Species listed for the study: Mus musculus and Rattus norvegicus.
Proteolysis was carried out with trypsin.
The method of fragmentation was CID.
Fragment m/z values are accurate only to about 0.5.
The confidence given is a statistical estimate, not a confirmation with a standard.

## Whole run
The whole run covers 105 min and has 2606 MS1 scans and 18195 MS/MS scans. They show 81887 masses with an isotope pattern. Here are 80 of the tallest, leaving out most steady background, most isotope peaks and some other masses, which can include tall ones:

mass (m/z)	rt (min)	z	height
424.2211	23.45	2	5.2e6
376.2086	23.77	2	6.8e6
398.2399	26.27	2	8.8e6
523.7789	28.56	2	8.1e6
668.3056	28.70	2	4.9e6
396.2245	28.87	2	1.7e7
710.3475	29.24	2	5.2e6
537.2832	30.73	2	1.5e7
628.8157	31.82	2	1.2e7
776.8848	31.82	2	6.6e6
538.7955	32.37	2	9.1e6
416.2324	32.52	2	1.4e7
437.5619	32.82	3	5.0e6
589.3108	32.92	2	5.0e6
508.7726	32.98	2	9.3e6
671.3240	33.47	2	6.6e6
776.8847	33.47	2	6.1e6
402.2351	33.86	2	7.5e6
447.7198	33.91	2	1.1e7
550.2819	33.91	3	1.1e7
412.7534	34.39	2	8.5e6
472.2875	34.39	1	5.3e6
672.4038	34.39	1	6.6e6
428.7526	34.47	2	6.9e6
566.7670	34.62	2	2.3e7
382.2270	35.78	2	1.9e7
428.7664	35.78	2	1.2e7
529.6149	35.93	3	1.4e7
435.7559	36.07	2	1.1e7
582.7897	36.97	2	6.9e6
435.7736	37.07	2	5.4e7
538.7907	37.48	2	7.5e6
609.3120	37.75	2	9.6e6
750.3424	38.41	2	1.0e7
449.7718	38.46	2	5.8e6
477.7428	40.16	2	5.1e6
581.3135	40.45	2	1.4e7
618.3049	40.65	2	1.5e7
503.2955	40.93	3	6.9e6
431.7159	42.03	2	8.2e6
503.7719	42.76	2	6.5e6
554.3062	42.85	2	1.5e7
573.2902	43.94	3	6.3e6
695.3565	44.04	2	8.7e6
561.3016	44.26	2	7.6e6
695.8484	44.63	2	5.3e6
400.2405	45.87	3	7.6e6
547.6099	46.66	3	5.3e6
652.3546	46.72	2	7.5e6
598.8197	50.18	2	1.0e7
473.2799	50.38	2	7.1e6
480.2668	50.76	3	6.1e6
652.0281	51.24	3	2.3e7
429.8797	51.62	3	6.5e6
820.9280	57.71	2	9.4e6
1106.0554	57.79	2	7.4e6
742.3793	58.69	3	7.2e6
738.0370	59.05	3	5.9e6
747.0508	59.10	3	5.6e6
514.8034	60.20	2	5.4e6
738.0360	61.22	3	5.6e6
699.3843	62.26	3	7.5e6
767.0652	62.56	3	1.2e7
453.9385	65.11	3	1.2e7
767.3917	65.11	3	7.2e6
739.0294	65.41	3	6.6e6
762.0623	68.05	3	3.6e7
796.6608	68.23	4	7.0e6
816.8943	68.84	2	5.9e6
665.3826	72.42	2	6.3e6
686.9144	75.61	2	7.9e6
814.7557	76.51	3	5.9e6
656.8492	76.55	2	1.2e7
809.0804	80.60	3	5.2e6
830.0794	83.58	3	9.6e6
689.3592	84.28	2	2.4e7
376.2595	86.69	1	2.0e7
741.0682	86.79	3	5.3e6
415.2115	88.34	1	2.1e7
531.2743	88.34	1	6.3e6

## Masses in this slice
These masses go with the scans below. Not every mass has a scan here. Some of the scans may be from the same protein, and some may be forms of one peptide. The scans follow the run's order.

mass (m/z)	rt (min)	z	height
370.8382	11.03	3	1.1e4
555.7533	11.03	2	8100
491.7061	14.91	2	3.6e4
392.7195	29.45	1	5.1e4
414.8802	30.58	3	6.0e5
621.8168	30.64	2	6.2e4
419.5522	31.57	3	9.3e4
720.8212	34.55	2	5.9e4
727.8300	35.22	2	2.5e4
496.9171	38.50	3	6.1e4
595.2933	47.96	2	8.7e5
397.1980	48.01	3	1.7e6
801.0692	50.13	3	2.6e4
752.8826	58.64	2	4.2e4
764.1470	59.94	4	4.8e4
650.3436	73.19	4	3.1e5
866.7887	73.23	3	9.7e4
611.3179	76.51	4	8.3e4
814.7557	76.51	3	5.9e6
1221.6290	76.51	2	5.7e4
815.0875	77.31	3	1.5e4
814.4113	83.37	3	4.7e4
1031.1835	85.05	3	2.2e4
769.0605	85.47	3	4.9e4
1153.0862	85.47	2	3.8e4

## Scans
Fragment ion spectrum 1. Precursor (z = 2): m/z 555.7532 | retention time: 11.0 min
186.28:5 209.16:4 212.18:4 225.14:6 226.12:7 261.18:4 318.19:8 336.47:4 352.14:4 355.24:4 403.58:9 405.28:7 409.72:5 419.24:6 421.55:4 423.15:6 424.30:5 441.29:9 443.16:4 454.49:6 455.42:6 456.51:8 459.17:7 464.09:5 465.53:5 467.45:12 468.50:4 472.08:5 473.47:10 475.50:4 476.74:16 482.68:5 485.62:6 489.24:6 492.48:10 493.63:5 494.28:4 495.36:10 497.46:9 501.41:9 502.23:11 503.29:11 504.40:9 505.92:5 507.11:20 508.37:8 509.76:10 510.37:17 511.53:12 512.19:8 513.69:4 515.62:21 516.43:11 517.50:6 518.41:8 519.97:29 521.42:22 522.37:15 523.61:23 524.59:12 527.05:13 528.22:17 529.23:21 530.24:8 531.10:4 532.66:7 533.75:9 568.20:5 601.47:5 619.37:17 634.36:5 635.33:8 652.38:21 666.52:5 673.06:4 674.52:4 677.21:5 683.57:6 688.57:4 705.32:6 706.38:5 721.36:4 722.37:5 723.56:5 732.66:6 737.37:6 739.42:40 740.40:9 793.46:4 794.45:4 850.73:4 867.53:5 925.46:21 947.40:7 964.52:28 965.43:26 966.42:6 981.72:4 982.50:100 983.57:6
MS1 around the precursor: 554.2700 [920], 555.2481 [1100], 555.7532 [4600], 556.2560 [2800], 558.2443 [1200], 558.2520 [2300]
ID: KGWSC[Carbamidomethyl]SSGNK [very strong, 99%]
Explained peaks: 186.28 (b2); 261.18 (y2); 318.19 (y3); 355.24 (b3-NH3); 405.28 (y4); 441.29 (b4-H2O); 492.48 (y5); 619.37 (b5); 634.36 (y6-H2O); 635.33 (y6-NH3); 652.38 (y6); 721.36 (y7-H2O); 722.37 (y7-NH3); 739.42 (y7); 740.40 (y7 isotope); 793.46 (b7); 925.46 (y8); 964.52 (b9); 982.50 (y9); 983.57 (y9 isotope)

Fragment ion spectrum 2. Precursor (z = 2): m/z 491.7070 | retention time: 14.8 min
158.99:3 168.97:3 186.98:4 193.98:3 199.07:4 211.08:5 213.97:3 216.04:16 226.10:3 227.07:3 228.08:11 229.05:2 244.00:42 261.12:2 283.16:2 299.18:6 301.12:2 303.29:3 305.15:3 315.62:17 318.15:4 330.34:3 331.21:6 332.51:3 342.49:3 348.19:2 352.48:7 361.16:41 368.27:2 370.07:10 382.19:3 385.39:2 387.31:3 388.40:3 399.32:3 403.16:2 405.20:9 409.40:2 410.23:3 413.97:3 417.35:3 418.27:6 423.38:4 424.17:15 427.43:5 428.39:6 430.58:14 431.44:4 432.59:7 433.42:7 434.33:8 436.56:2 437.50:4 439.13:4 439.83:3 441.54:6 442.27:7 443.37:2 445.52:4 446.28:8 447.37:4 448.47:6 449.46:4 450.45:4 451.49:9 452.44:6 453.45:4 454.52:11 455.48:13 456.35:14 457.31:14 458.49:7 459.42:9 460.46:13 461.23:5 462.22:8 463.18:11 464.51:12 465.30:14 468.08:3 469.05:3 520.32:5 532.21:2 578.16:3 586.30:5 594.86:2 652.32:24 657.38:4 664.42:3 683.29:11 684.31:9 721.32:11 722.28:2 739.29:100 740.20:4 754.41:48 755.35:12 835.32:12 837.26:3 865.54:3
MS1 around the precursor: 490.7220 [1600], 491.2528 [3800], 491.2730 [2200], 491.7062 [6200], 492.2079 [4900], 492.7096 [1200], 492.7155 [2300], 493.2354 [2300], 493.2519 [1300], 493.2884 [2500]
Relative to scan 1, the neutral mass is about 128.09 Da lighter. The peaks in common include scan 1's y2, y3, y4, y6 and y7.
ID: GWSC[Carbamidomethyl]SSGNK [very strong, 98%]
Explained peaks: 158.99 (immonium W); 216.04 (a2); 226.10 (b2-H2O); 244.00 (b2); 261.12 (y2); 318.15 (y3); 331.21 (b3); 361.16 (y7-H2O++); 370.07 (y7++); 405.20 (y4); 463.18 (y8++ or a4); 578.16 (b5); 652.32 (y6); 721.32 (y7-H2O); 739.29 (y7); 740.20 (y7 isotope)

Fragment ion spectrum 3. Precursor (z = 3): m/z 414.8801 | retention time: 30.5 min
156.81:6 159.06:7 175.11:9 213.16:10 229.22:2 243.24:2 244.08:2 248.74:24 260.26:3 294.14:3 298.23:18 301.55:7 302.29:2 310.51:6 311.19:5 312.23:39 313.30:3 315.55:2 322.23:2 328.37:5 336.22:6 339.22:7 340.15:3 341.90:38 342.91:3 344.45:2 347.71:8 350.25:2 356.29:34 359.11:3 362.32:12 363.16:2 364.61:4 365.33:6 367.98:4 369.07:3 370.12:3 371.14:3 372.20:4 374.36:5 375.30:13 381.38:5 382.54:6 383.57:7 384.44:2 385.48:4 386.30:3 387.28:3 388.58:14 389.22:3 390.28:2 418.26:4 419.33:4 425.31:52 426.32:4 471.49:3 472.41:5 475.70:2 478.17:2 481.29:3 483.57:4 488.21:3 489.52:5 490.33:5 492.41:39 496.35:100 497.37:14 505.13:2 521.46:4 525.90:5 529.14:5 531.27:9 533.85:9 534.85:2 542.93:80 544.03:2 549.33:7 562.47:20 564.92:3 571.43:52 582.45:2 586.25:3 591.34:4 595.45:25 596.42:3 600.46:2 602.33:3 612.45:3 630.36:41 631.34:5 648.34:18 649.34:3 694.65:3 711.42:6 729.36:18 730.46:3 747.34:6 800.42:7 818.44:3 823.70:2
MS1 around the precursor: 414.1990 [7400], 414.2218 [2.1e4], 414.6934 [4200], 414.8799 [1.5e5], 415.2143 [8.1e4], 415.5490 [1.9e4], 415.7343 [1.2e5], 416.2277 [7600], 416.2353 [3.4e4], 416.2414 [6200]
ID: TGTC[Carbamidomethyl]EVVALHR [very strong, 99%]
Explained peaks: 159.06 (b2); 175.11 (y1); 213.16 (y3++); 248.74 (y4++); 260.26 (b3); 298.23 (y5++); 312.23 (y2); 347.71 (y6++); 362.32 (y9+++); 425.31 (y3); 426.32 (y3 isotope); 492.41 (y8++); 496.35 (y4); 497.37 (y4 isotope); 531.27 (b5-H2O); 533.85 (y9-H2O++); 542.93 (y9++); 549.33 (b5); 562.47 (y10-H2O++); 571.43 (y10++); 595.45 (y5); 596.42 (y5 isotope); 648.34 (b6); 649.34 (b6 isotope); 729.36 (b7-H2O); 730.46 (b7-H2O isotope); 747.34 (b7); 818.44 (b8)

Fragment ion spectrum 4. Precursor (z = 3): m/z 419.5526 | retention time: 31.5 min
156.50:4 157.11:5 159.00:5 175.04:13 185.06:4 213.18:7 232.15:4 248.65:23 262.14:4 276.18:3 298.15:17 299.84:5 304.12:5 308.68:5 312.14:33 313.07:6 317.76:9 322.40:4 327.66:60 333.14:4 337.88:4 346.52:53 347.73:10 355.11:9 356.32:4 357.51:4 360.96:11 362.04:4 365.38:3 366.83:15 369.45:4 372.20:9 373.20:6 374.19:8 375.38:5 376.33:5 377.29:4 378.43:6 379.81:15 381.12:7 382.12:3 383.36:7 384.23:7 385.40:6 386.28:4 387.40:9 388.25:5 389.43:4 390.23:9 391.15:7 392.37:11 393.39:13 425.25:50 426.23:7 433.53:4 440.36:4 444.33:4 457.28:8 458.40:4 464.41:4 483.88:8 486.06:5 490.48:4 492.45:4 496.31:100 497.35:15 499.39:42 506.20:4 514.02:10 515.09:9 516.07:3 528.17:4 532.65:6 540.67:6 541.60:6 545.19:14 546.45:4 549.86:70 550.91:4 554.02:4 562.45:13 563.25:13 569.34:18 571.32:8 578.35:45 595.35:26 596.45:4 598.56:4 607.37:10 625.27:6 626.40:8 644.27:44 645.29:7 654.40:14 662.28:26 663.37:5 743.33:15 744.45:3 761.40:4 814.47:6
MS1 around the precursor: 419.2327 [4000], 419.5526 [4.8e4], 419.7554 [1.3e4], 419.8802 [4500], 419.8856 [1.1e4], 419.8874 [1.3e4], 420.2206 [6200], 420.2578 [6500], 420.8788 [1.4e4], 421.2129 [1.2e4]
Against scan 3, the neutral mass is about 14.02 Da heavier. The peaks in common include scan 3's b2, y1, y2, y3, y4, y4++, y5 and y5++. Moved by the same mass, divided by the ion's charge: scan 3's b5 to 563.25, b6 to 662.28, b7 to 761.40, y8++ to 499.39, y9++ to 549.86.
ID: TGTC[Propionamide]EVVALHR [moderate, 75%]; or something unlisted [very weak, 25%]
Explained peaks: 159.00 (b2); 175.04 (y1); 248.65 (y4++); 298.15 (y5++); 312.14 (y2); 372.20 (b7-H2O++); 425.25 (y3); 426.23 (y3 isotope); 496.31 (y4); 497.35 (y4 isotope); 499.39 (y8++); 545.19 (b5-H2O); 549.86 (y9++); 563.25 (b5); 569.34 (y10-H2O++); 578.35 (y10++); 595.35 (y5); 596.45 (y5 isotope); 644.27 (b6-H2O); 645.29 (b6-H2O isotope); 662.28 (b6); 663.37 (b6 isotope); 743.33 (b7-H2O); 744.45 (b7-H2O isotope); 761.40 (b7)

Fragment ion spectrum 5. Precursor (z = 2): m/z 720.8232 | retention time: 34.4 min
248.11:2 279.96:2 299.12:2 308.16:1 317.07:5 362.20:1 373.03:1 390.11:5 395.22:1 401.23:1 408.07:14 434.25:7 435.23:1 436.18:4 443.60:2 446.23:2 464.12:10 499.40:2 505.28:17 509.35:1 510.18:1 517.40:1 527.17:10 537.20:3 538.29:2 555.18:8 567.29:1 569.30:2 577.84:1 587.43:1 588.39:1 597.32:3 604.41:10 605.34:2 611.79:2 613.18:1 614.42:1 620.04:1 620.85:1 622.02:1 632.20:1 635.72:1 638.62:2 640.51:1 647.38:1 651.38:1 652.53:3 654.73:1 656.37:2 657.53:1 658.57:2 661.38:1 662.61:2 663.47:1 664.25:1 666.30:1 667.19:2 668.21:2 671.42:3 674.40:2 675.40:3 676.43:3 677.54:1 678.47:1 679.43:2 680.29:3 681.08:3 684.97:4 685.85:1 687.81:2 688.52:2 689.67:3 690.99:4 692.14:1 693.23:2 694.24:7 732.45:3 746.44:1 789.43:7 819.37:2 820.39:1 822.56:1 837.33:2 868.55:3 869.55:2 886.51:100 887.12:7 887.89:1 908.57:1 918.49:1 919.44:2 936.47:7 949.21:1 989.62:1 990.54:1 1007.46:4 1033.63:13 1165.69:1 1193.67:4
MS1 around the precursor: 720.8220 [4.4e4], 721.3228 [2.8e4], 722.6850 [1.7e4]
ID: C[Carbamidomethyl]SC[Carbamidomethyl]FPGQVAGTTR [very strong, 99%]
Explained peaks: 248.11 (b2); 390.11 (b3-H2O); 408.07 (b3); 434.25 (y4); 435.23 (y4 isotope); 505.28 (y5); 527.17 (a4); 537.20 (b4-H2O); 555.18 (b4); 597.32 (y11++); 604.41 (y6); 605.34 (y6 isotope); 732.45 (y7); 789.43 (y8); 837.33 (b7); 868.55 (y9-H2O); 886.51 (y9); 919.44 (b8-NH3); 936.47 (b8); 1007.46 (b9); 1033.63 (y10); 1193.67 (y11)

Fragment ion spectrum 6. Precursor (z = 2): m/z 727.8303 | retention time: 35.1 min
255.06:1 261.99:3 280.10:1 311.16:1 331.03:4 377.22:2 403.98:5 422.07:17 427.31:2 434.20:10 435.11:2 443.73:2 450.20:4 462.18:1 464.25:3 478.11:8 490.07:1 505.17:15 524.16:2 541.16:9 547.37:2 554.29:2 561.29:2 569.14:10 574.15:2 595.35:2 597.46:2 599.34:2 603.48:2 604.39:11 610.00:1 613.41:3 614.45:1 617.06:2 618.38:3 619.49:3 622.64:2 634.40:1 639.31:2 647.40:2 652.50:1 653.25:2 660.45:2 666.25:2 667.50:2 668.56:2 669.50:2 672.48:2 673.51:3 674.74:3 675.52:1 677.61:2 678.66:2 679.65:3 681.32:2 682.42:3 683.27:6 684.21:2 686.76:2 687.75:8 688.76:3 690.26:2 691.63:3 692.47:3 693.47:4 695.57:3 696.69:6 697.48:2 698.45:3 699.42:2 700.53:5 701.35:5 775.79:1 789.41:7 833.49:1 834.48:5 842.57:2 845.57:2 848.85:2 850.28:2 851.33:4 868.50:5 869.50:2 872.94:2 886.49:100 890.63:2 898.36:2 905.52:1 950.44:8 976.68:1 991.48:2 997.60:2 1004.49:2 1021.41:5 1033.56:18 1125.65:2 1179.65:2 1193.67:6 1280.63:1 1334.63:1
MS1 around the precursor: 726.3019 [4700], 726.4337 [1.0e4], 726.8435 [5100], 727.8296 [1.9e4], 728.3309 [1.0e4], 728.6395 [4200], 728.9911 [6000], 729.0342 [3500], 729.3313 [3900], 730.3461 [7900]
Relative to scan 5, this peptide measures about 14.01 Da heavier. Recurring here: scan 5's y4, y5, y6, y8, y9, y10 and y11. Moved by the same mass: scan 5's b2 to 261.99, b3 to 422.07, b4 to 569.14, b7 to 851.33, b8 to 950.44.
ID: C[Propionamide]SC[Carbamidomethyl]FPGQVAGTTR [moderate, 75%]; or something unlisted [very weak, 25%]
Explained peaks: 261.99 (b2); 377.22 (y3); 422.07 (b3); 434.20 (y4); 435.11 (y4 isotope); 443.73 (y9++); 505.17 (y5); 541.16 (a4); 569.14 (b4); 604.39 (y6); 666.25 (b5); 789.41 (y8); 851.33 (b7); 868.50 (y9-H2O); 886.49 (y9); 950.44 (b8); 1021.41 (b9); 1033.56 (y10); 1193.67 (y11)

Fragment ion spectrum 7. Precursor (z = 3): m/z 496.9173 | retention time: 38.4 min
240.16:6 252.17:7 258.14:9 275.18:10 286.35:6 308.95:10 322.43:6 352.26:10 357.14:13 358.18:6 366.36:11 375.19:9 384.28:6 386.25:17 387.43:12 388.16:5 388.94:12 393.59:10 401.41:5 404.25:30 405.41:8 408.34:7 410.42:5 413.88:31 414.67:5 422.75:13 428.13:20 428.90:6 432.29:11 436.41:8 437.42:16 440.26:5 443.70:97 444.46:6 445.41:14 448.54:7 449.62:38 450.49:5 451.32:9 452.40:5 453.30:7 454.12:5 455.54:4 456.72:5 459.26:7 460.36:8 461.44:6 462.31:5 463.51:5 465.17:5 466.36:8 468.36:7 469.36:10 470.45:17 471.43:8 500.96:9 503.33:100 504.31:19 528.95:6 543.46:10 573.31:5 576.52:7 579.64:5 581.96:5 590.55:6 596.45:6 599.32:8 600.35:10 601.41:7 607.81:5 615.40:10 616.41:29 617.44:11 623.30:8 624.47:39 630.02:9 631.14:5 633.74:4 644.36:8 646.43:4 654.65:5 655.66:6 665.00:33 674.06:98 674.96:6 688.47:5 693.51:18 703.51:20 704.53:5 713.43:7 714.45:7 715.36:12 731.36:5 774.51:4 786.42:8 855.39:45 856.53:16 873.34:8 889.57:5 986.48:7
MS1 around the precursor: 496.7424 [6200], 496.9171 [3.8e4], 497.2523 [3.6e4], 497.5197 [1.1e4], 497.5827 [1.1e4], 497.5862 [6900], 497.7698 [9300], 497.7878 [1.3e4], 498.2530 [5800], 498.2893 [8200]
ID: AAPSC[Propionamide]VDASIVEQK [moderate, 70%]; or something unlisted [very weak, 30%]
Explained peaks: 240.16 (b3); 258.14 (y2-NH3); 275.18 (y2); 308.95 (y5++); 352.26 (y6++); 386.25 (y3-H2O); 404.25 (y3); 405.41 (y3 isotope); 437.42 (b9++); 445.41 (y8++); 503.33 (y4); 504.31 (y4 isotope); 543.46 (b11++); 581.96 (y10++); 600.35 (b6); 616.41 (y5); 617.44 (y5 isotope); 665.00 (y12-H2O++); 674.06 (y12++); 703.51 (y6); 704.53 (y6 isotope); 715.36 (b7); 774.51 (y7); 786.42 (b8); 855.39 (b9-H2O); 856.53 (b9-H2O isotope); 873.34 (b9); 889.57 (y8); 986.48 (b10)

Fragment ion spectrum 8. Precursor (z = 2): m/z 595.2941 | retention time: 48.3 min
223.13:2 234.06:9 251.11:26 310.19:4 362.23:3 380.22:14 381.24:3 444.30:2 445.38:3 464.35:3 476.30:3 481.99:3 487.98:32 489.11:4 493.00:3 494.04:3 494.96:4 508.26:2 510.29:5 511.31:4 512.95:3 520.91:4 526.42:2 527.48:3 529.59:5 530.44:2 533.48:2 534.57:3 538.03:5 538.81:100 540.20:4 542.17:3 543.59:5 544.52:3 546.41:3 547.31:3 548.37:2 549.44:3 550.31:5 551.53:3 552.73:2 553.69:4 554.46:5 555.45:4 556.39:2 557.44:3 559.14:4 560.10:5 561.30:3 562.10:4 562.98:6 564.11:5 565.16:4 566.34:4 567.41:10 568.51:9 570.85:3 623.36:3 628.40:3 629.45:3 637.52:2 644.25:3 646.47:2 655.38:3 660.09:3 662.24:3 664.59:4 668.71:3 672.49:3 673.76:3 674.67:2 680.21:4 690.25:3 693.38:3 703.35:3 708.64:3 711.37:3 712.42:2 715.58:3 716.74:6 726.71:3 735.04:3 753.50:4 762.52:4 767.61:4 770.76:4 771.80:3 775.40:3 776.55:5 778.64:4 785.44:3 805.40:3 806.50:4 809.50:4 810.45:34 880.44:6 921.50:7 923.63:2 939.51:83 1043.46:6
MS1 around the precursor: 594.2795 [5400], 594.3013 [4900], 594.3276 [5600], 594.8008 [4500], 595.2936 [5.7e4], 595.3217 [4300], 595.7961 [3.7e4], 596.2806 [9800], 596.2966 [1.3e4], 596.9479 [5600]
ID: IHEGWWAYK [very strong, 99%]
Explained peaks: 234.06 (b2-NH3); 251.11 (b2); 310.19 (y2); 362.23 (b3-H2O); 380.22 (b3); 538.81 (y8++); 550.31 (y4-NH3); 567.41 (y4); 623.36 (b5); 809.50 (b6); 810.45 (y6); 880.44 (b7); 939.51 (y7); 1043.46 (b8)

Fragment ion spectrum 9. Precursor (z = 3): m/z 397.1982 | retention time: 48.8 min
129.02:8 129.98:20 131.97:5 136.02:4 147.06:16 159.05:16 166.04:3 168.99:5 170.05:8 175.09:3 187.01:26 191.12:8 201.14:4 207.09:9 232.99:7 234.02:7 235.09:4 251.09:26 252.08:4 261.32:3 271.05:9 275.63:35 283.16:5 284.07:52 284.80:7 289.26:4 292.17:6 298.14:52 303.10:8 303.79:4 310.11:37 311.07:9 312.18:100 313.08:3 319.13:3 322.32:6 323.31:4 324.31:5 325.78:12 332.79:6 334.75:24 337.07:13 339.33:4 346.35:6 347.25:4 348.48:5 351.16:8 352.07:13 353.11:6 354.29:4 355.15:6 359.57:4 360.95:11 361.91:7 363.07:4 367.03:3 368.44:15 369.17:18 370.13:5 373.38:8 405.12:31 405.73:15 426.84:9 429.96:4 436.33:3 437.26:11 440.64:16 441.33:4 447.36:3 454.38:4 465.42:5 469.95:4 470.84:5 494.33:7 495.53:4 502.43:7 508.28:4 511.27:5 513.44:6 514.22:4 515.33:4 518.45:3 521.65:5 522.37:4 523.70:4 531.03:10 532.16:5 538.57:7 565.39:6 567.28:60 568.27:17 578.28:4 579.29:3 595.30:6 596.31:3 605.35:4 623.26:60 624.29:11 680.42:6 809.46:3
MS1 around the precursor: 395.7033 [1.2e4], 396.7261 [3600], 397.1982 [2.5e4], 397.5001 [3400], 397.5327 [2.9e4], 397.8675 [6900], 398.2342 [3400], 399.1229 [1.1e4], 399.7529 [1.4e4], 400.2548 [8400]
Same neutral mass as scan 8, at another charge. Shared peaks include scan 8's b2, b5, y2 and y4.
ID: IHEGWWAYK [very strong, 99%]
Explained peaks: 129.02 (y1-H2O); 129.98 (y1-NH3); 136.02 (immonium Y); 147.06 (y1); 159.05 (immonium W); 251.09 (b2); 284.07 (y4++); 303.10 (b5-H2O++); 310.11 (y2); 312.18 (b5++); 352.07 (a3); 405.12 (b6++); 437.26 (b4); 440.64 (b7++); 567.28 (y4); 568.27 (y4 isotope); 623.26 (b5); 624.29 (b5 isotope)

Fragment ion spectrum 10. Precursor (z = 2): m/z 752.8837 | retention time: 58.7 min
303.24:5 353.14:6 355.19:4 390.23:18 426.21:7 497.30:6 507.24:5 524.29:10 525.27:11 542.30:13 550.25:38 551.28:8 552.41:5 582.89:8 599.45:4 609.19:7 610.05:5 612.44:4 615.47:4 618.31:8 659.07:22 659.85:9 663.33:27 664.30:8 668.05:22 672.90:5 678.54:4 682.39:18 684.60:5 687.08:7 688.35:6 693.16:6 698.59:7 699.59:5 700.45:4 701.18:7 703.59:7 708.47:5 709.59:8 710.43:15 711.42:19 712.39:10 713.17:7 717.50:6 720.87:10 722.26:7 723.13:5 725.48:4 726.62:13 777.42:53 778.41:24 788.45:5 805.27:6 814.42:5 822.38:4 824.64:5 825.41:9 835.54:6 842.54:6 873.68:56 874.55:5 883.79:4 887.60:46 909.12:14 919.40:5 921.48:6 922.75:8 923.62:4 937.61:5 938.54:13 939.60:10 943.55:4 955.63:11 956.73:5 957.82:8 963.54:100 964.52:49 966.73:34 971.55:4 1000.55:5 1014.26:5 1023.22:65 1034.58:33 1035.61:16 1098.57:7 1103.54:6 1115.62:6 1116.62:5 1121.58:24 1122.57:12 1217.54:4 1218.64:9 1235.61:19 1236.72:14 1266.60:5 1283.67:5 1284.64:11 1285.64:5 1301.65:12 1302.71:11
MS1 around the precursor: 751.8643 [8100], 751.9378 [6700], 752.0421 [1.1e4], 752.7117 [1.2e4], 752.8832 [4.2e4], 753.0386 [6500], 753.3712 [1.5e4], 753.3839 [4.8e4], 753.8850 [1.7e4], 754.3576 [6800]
ID: GLVNSAWNLC[Carbamidomethyl]SVGK [very strong, 99%]
Explained peaks: 303.24 (y3); 390.23 (y4); 524.29 (b6-H2O); 525.27 (b6-NH3); 542.30 (b6); 550.25 (y5); 551.28 (y5 isotope); 618.31 (y11++); 659.07 (y12-H2O++); 663.33 (y6); 664.30 (y6 isotope); 668.05 (y12++); 710.43 (b7-H2O); 711.42 (b7-NH3); 712.39 (b7-NH3 isotope); 777.42 (y7); 778.41 (y7 isotope); 814.42 (a8); 825.41 (b8-NH3); 842.54 (b8); 938.54 (b9-NH3); 939.60 (b9-NH3 isotope); 955.63 (b9); 956.73 (b9 isotope); 963.54 (y8); 964.52 (y8 isotope); 1034.58 (y9); 1035.61 (y9 isotope); 1098.57 (b10-NH3); 1103.54 (y10-H2O); 1115.62 (b10); 1116.62 (b10 isotope); 1121.58 (y10); 1122.57 (y10 isotope); 1217.54 (y11-H2O); 1218.64 (y11-NH3); 1235.61 (y11); 1236.72 (y11 isotope); 1283.67 (b12-H2O); 1284.64 (b12-NH3); 1285.64 (b12-NH3 isotope); 1301.65 (b12); 1302.71 (b12 isotope)

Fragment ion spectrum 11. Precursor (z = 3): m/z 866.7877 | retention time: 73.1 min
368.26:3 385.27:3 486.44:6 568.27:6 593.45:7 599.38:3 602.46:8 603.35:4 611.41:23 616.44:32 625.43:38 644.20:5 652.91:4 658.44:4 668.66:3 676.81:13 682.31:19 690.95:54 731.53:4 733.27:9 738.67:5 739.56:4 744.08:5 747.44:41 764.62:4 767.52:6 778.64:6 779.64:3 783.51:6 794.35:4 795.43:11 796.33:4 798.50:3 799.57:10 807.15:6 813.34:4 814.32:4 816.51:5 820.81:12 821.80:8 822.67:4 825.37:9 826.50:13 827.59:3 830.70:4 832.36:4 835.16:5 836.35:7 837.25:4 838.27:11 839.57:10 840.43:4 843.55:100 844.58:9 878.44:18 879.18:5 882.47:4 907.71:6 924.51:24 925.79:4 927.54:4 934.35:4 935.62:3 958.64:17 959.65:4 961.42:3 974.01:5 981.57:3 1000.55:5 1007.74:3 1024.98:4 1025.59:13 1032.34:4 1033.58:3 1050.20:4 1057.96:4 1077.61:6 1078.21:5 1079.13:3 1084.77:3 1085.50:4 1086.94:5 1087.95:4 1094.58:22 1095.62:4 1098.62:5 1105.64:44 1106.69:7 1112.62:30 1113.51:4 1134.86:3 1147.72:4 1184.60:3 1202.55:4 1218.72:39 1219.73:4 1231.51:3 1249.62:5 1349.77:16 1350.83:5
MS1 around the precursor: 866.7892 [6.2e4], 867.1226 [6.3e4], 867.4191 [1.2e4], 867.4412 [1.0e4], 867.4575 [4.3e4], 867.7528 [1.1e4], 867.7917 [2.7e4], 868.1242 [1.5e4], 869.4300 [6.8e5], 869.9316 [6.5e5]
ID: RQSPVNIETSHMIFDPFLTPLR [very strong, 99%]
Explained peaks: 368.26 (y3-NH3); 385.27 (y3); 568.27 (b5); 599.38 (y5); 616.44 (b11-H2O++); 625.43 (b11++); 682.31 (b6); 690.95 (b12++); 744.08 (y12++); 747.44 (b13++); 795.43 (b7); 796.33 (b7 isotope); 820.81 (b14++); 826.50 (y7-NH3); 827.59 (y7-NH3 isotope); 838.27 (y14++); 843.55 (y7); 844.58 (y7 isotope); 878.44 (b15++); 924.51 (b8); 958.64 (y8); 959.65 (y8 isotope); 1000.55 (b17++); 1025.59 (b9); 1094.58 (b10-H2O); 1105.64 (y9); 1106.69 (y9 isotope); 1112.62 (b10); 1113.51 (b10 isotope); 1218.72 (y10); 1219.73 (y10 isotope); 1249.62 (b11); 1349.77 (y11); 1350.83 (y11 isotope)

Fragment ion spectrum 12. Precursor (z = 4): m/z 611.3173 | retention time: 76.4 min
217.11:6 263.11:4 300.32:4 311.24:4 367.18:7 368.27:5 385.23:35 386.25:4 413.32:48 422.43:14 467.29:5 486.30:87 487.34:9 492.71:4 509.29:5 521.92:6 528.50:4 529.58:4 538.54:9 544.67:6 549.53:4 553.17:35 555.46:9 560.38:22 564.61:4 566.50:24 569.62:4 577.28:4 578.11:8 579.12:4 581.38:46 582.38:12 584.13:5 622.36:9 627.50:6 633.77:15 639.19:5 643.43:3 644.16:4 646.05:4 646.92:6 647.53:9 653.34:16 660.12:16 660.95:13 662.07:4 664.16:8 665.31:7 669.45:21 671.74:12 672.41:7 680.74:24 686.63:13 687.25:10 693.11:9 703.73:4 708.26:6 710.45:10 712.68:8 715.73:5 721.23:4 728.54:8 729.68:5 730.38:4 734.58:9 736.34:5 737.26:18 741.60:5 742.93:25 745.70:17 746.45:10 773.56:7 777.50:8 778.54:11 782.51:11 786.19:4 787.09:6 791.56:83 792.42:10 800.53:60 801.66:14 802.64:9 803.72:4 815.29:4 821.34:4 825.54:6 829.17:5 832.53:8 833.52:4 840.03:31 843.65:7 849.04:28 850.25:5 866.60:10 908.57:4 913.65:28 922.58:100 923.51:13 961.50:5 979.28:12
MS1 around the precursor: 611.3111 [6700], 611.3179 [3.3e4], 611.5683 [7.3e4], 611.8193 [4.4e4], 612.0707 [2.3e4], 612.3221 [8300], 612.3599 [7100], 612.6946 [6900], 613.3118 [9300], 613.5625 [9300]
Against scan 11, the neutral mass is about 156.10 Da lighter. Recurring here: scan 11's y3 and y7. Moved by the same mass, divided by the ion's charge: scan 11's b13++ to 669.45 (b12++ here), b14++ to 742.93 (b13++ here), b15++ to 800.53 (b14++ here), b17++ to 922.58 (b16++ here).
ID: QSPVNIETSHMIFDPFLTPLR [very strong, 99%]
Explained peaks: 385.23 (y3); 386.25 (y3 isotope); 422.43 (y7++); 486.30 (y4); 487.34 (y4 isotope); 553.17 (y9++ or y14-H2O+++); 581.38 (y5-H2O); 582.38 (y5-H2O isotope); 622.36 (b6-NH3); 669.45 (b12++); 728.54 (y6-H2O); 729.68 (y6-H2O isotope); 742.93 (b13++); 791.56 (b14-H2O++); 800.53 (b14++); 825.54 (y7-H2O); 840.03 (b15-H2O++); 843.65 (y7); 849.04 (b15++); 913.65 (b16-H2O++); 922.58 (b16++); 979.28 (b17++)

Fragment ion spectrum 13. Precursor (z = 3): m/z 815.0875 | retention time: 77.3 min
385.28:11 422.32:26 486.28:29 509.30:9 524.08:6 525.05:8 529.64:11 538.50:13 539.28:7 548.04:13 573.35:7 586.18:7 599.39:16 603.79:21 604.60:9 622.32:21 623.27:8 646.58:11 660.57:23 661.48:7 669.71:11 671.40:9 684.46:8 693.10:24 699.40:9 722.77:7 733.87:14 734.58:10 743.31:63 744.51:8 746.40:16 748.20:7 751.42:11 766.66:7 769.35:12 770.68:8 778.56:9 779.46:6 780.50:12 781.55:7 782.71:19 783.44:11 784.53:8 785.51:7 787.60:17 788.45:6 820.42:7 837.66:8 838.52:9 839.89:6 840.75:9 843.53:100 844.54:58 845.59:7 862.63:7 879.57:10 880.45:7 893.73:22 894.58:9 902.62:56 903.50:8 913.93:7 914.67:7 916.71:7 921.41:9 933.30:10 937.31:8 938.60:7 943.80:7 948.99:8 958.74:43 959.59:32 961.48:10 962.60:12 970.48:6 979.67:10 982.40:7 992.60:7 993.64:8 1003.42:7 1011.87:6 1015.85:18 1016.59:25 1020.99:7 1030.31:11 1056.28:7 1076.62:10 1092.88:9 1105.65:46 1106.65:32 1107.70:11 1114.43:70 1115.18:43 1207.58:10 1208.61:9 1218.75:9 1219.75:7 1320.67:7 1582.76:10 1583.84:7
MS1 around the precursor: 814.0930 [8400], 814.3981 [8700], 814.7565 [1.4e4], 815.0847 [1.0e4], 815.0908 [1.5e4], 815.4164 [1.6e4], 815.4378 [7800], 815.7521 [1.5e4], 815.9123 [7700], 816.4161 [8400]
Compared with scan 12, this peptide measures about 1.00 Da heavier. The peaks in common include scan 12's b12++, b13++, b17++, y3, y4, y7 and y7++.
ID: QSPVN[Deamidated]IETSHMIFDPFLTPLR [weak, 55%]; or Q[Deamidated]SPVNIETSHMIFDPFLTPLR [very weak, 20%]; or something unlisted [very weak, 25%]
Explained peaks (best match): 385.28 (y3); 422.32 (y7++); 486.28 (y4); 509.30 (b5-H2O); 548.04 (b10++); 599.39 (y5); 622.32 (b6-H2O); 669.71 (b12++); 743.31 (b13++); 746.40 (y6); 751.42 (b7-H2O); 769.35 (b7); 778.56 (y13-H2O++); 787.60 (y13++); 843.53 (y7); 844.54 (y7 isotope); 902.62 (y15++); 913.93 (b16-H2O++); 958.74 (y8 or y16++); 970.48 (b17-H2O++); 979.67 (b17++); 1016.59 (y17++); 1020.99 (b18-H2O++); 1030.31 (b18++); 1105.65 (y9); 1106.65 (y9 isotope); 1114.43 (y19++); 1207.58 (b11-H2O); 1208.61 (b11-H2O isotope); 1218.75 (y10); 1219.75 (y10 isotope); 1320.67 (b12-H2O); 1582.76 (b14-H2O); 1583.84 (b14-H2O isotope)

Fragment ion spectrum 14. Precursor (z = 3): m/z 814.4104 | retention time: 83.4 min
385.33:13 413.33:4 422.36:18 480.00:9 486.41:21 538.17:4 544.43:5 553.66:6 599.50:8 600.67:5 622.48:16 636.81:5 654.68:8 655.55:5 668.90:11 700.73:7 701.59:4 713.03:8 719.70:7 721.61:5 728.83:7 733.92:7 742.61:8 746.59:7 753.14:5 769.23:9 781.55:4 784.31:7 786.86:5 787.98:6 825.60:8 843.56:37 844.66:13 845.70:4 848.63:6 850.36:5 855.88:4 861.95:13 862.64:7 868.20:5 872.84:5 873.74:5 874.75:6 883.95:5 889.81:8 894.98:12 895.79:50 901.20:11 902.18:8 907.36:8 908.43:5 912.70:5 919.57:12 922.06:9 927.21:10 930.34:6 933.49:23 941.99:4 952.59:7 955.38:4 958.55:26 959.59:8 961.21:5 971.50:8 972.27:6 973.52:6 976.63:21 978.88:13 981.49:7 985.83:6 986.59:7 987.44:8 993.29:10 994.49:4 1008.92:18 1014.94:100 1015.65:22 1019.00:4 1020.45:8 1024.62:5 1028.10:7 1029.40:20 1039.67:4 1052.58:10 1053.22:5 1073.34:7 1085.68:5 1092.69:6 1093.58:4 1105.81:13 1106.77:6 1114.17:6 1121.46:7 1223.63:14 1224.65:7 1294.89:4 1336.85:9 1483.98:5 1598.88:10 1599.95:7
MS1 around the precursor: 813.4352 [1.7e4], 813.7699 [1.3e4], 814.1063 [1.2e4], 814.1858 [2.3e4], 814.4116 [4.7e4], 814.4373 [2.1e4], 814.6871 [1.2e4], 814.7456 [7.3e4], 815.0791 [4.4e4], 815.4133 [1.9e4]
Relative to scan 12, this peptide measures about 1.03 Da lighter. The peaks in common include scan 12's b13++, b15++, b17++, y3, y4, y7 and y7++.
ID: [Gln->pyro-Glu]-QSPVNIETSHM[Oxidation]IFDPFLTPLR [very strong, 98%]
Explained peaks: 385.33 (y3); 422.36 (y7++); 480.00 (y8++); 486.41 (y4); 599.50 (y5); 622.48 (b6); 668.90 (b12++); 742.61 (b13++); 746.59 (y6); 825.60 (y7-H2O); 843.56 (y7); 844.66 (y7 isotope); 848.63 (b15++); 922.06 (b16++); 958.55 (y8); 959.59 (y8 isotope); 978.88 (b17++); 1014.94 (y17-H2O++); 1029.40 (b18++); 1105.81 (y9); 1106.77 (y9 isotope); 1223.63 (b11); 1224.65 (b11 isotope); 1336.85 (b12); 1598.88 (b14); 1599.95 (b14 isotope)

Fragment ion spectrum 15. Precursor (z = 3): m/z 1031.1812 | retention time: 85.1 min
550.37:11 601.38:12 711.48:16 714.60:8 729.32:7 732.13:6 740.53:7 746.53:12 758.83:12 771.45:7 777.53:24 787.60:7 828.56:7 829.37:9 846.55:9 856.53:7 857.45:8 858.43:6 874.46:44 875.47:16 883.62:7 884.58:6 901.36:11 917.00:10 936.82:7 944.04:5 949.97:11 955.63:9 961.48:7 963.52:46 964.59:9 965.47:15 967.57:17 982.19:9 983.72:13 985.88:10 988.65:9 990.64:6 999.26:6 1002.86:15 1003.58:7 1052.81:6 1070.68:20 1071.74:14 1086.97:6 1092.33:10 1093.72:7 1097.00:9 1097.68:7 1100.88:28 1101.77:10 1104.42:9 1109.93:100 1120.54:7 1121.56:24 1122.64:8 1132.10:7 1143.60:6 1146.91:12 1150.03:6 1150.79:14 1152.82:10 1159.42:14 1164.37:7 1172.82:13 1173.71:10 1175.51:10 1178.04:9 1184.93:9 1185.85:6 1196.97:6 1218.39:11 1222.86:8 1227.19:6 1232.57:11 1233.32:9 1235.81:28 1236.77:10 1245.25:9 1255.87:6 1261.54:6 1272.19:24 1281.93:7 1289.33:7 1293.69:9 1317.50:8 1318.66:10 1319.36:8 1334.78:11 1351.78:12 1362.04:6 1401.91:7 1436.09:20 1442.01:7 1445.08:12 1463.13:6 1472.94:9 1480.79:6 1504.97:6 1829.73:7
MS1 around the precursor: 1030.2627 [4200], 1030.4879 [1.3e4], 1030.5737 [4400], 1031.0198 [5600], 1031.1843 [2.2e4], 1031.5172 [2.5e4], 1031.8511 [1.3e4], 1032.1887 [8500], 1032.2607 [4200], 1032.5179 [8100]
ID: EVVQGS[Formyl]FVPVPSFWGLVNSAWNLC[Carbamidomethyl]SVGK [very weak, 20%]; or [Formyl]-EVVQGSFVPVPSFWGLVNSAWNLC[Carbamidomethyl]SVGK [very weak, 20%]; or something unlisted [weak, 60%]
Explained peaks (best match): 550.37 (y5); 777.53 (y7); 856.53 (b8-H2O); 857.45 (b8-NH3); 874.46 (b8); 875.47 (b8 isotope); 963.52 (y8); 964.59 (y8 isotope); 1070.68 (b10); 1071.74 (b10 isotope); 1109.93 (y20++); 1121.56 (y10); 1122.64 (y10 isotope); 1159.42 (y21++); 1232.57 (y22++); 1235.81 (y11); 1236.77 (y11 isotope); 1318.66 (y24++); 1334.78 (y12); 1351.78 (b24++); 1401.91 (b13); 1445.08 (b26++); 1504.97 (y14)

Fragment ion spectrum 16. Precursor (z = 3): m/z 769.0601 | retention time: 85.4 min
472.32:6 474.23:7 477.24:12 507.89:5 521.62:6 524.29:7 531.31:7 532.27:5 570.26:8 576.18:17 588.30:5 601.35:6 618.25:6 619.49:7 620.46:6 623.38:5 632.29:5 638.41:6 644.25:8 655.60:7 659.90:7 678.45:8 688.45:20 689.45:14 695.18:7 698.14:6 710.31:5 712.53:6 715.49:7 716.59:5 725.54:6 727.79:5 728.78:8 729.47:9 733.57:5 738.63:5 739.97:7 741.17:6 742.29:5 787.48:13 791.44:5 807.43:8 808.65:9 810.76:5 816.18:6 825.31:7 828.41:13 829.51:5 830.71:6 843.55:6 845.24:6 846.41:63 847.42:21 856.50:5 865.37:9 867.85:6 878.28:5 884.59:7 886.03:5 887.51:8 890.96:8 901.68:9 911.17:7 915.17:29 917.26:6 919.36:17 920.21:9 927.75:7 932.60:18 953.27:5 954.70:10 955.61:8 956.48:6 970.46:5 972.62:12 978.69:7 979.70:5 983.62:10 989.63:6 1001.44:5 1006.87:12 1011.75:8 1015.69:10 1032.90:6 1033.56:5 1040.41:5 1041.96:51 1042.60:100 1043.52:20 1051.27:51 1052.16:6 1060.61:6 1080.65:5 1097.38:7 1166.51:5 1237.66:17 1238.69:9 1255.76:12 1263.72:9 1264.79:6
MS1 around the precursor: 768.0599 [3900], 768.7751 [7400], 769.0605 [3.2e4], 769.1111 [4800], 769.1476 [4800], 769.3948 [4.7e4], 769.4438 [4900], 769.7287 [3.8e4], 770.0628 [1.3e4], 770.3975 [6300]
ID: EVVQGSFVPVPSFWGLVNSAW [strong, 90%]
Explained peaks: 477.24 (y4); 576.18 (y5); 678.45 (b13-H2O++); 729.47 (b7-H2O or y7-NH3); 828.41 (b8-H2O); 846.41 (b8); 847.42 (b8 isotope); 865.37 (b16++); 915.17 (b17++); 932.60 (y8); 1015.69 (b19++); 1041.96 (b20-H2O++); 1042.60 (b10); 1043.52 (b10 isotope); 1051.27 (b20++); 1166.51 (y10); 1263.72 (y11); 1264.79 (y11 isotope)

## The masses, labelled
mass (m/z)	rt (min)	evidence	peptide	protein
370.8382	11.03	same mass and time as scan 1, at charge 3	KGWSC[Carbamidomethyl]SSGNK	Tafa2
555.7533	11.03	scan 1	KGWSC[Carbamidomethyl]SSGNK	Tafa2
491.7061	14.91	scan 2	GWSC[Carbamidomethyl]SSGNK	Tafa2 (or a close relative)
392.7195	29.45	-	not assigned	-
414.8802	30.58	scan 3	TGTC[Carbamidomethyl]EVVALHR	Tafa2
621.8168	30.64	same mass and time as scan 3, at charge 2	TGTC[Carbamidomethyl]EVVALHR	Tafa2
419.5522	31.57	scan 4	TGTC[Propionamide]EVVALHR (uncertain)	Tafa2, if the peptide is right
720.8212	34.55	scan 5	C[Carbamidomethyl]SC[Carbamidomethyl]FPGQVAGTTR	Tafa2 (or a close relative)
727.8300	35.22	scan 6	C[Propionamide]SC[Carbamidomethyl]FPGQVAGTTR (uncertain)	Tafa2 (or a close relative), if the peptide is right
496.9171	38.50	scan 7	AAPSC[Propionamide]VDASIVEQK (uncertain)	Tafa2, if the peptide is right
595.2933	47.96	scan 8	IHEGWWAYK	Ca10
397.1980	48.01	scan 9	IHEGWWAYK	Ca10
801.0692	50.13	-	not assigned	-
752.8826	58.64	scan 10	GLVNSAWNLC[Carbamidomethyl]SVGK	Ca10
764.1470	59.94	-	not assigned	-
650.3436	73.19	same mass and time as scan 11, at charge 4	RQSPVNIETSHMIFDPFLTPLR	Ca10
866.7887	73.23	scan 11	RQSPVNIETSHMIFDPFLTPLR	Ca10
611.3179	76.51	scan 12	QSPVNIETSHMIFDPFLTPLR	Ca10
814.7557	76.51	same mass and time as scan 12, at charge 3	QSPVNIETSHMIFDPFLTPLR	Ca10
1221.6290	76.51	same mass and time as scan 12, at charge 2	QSPVNIETSHMIFDPFLTPLR	Ca10
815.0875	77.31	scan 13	QSPVN[Deamidated]IETSHMIFDPFLTPLR (uncertain)	Ca10, if the peptide is right
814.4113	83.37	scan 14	[Gln->pyro-Glu]-QSPVNIETSHM[Oxidation]IFDPFLTPLR	Ca10
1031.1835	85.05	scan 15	EVVQGS[Formyl]FVPVPSFWGLVNSAWNLC[Carbamidomethyl]SVGK (only a guess)	Ca10, if the peptide is right
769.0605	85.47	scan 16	EVVQGSFVPVPSFWGLVNSAW	Ca10
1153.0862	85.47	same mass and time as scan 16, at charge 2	EVVQGSFVPVPSFWGLVNSAW	Ca10

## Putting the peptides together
- Scans 1, 2, 3 and 5: 4 peptides of Chemokine-like protein TAFA-2 (Tafa2, Q7TPG7). These scans cover residues 41-51, 67-79 and 114-123 of its 131 residues. 2 of the peptides could also come from a close relative. Scans 4, 6 and 7 may belong here too.
- Scans 8, 9, 10, 11, 12, 14 and 16: 5 peptides of Carbonic anhydrase-related protein 10 (Ca10, P61215). These scans cover residues 28-86 of its 328 residues. Scans 13 and 15 may belong here too.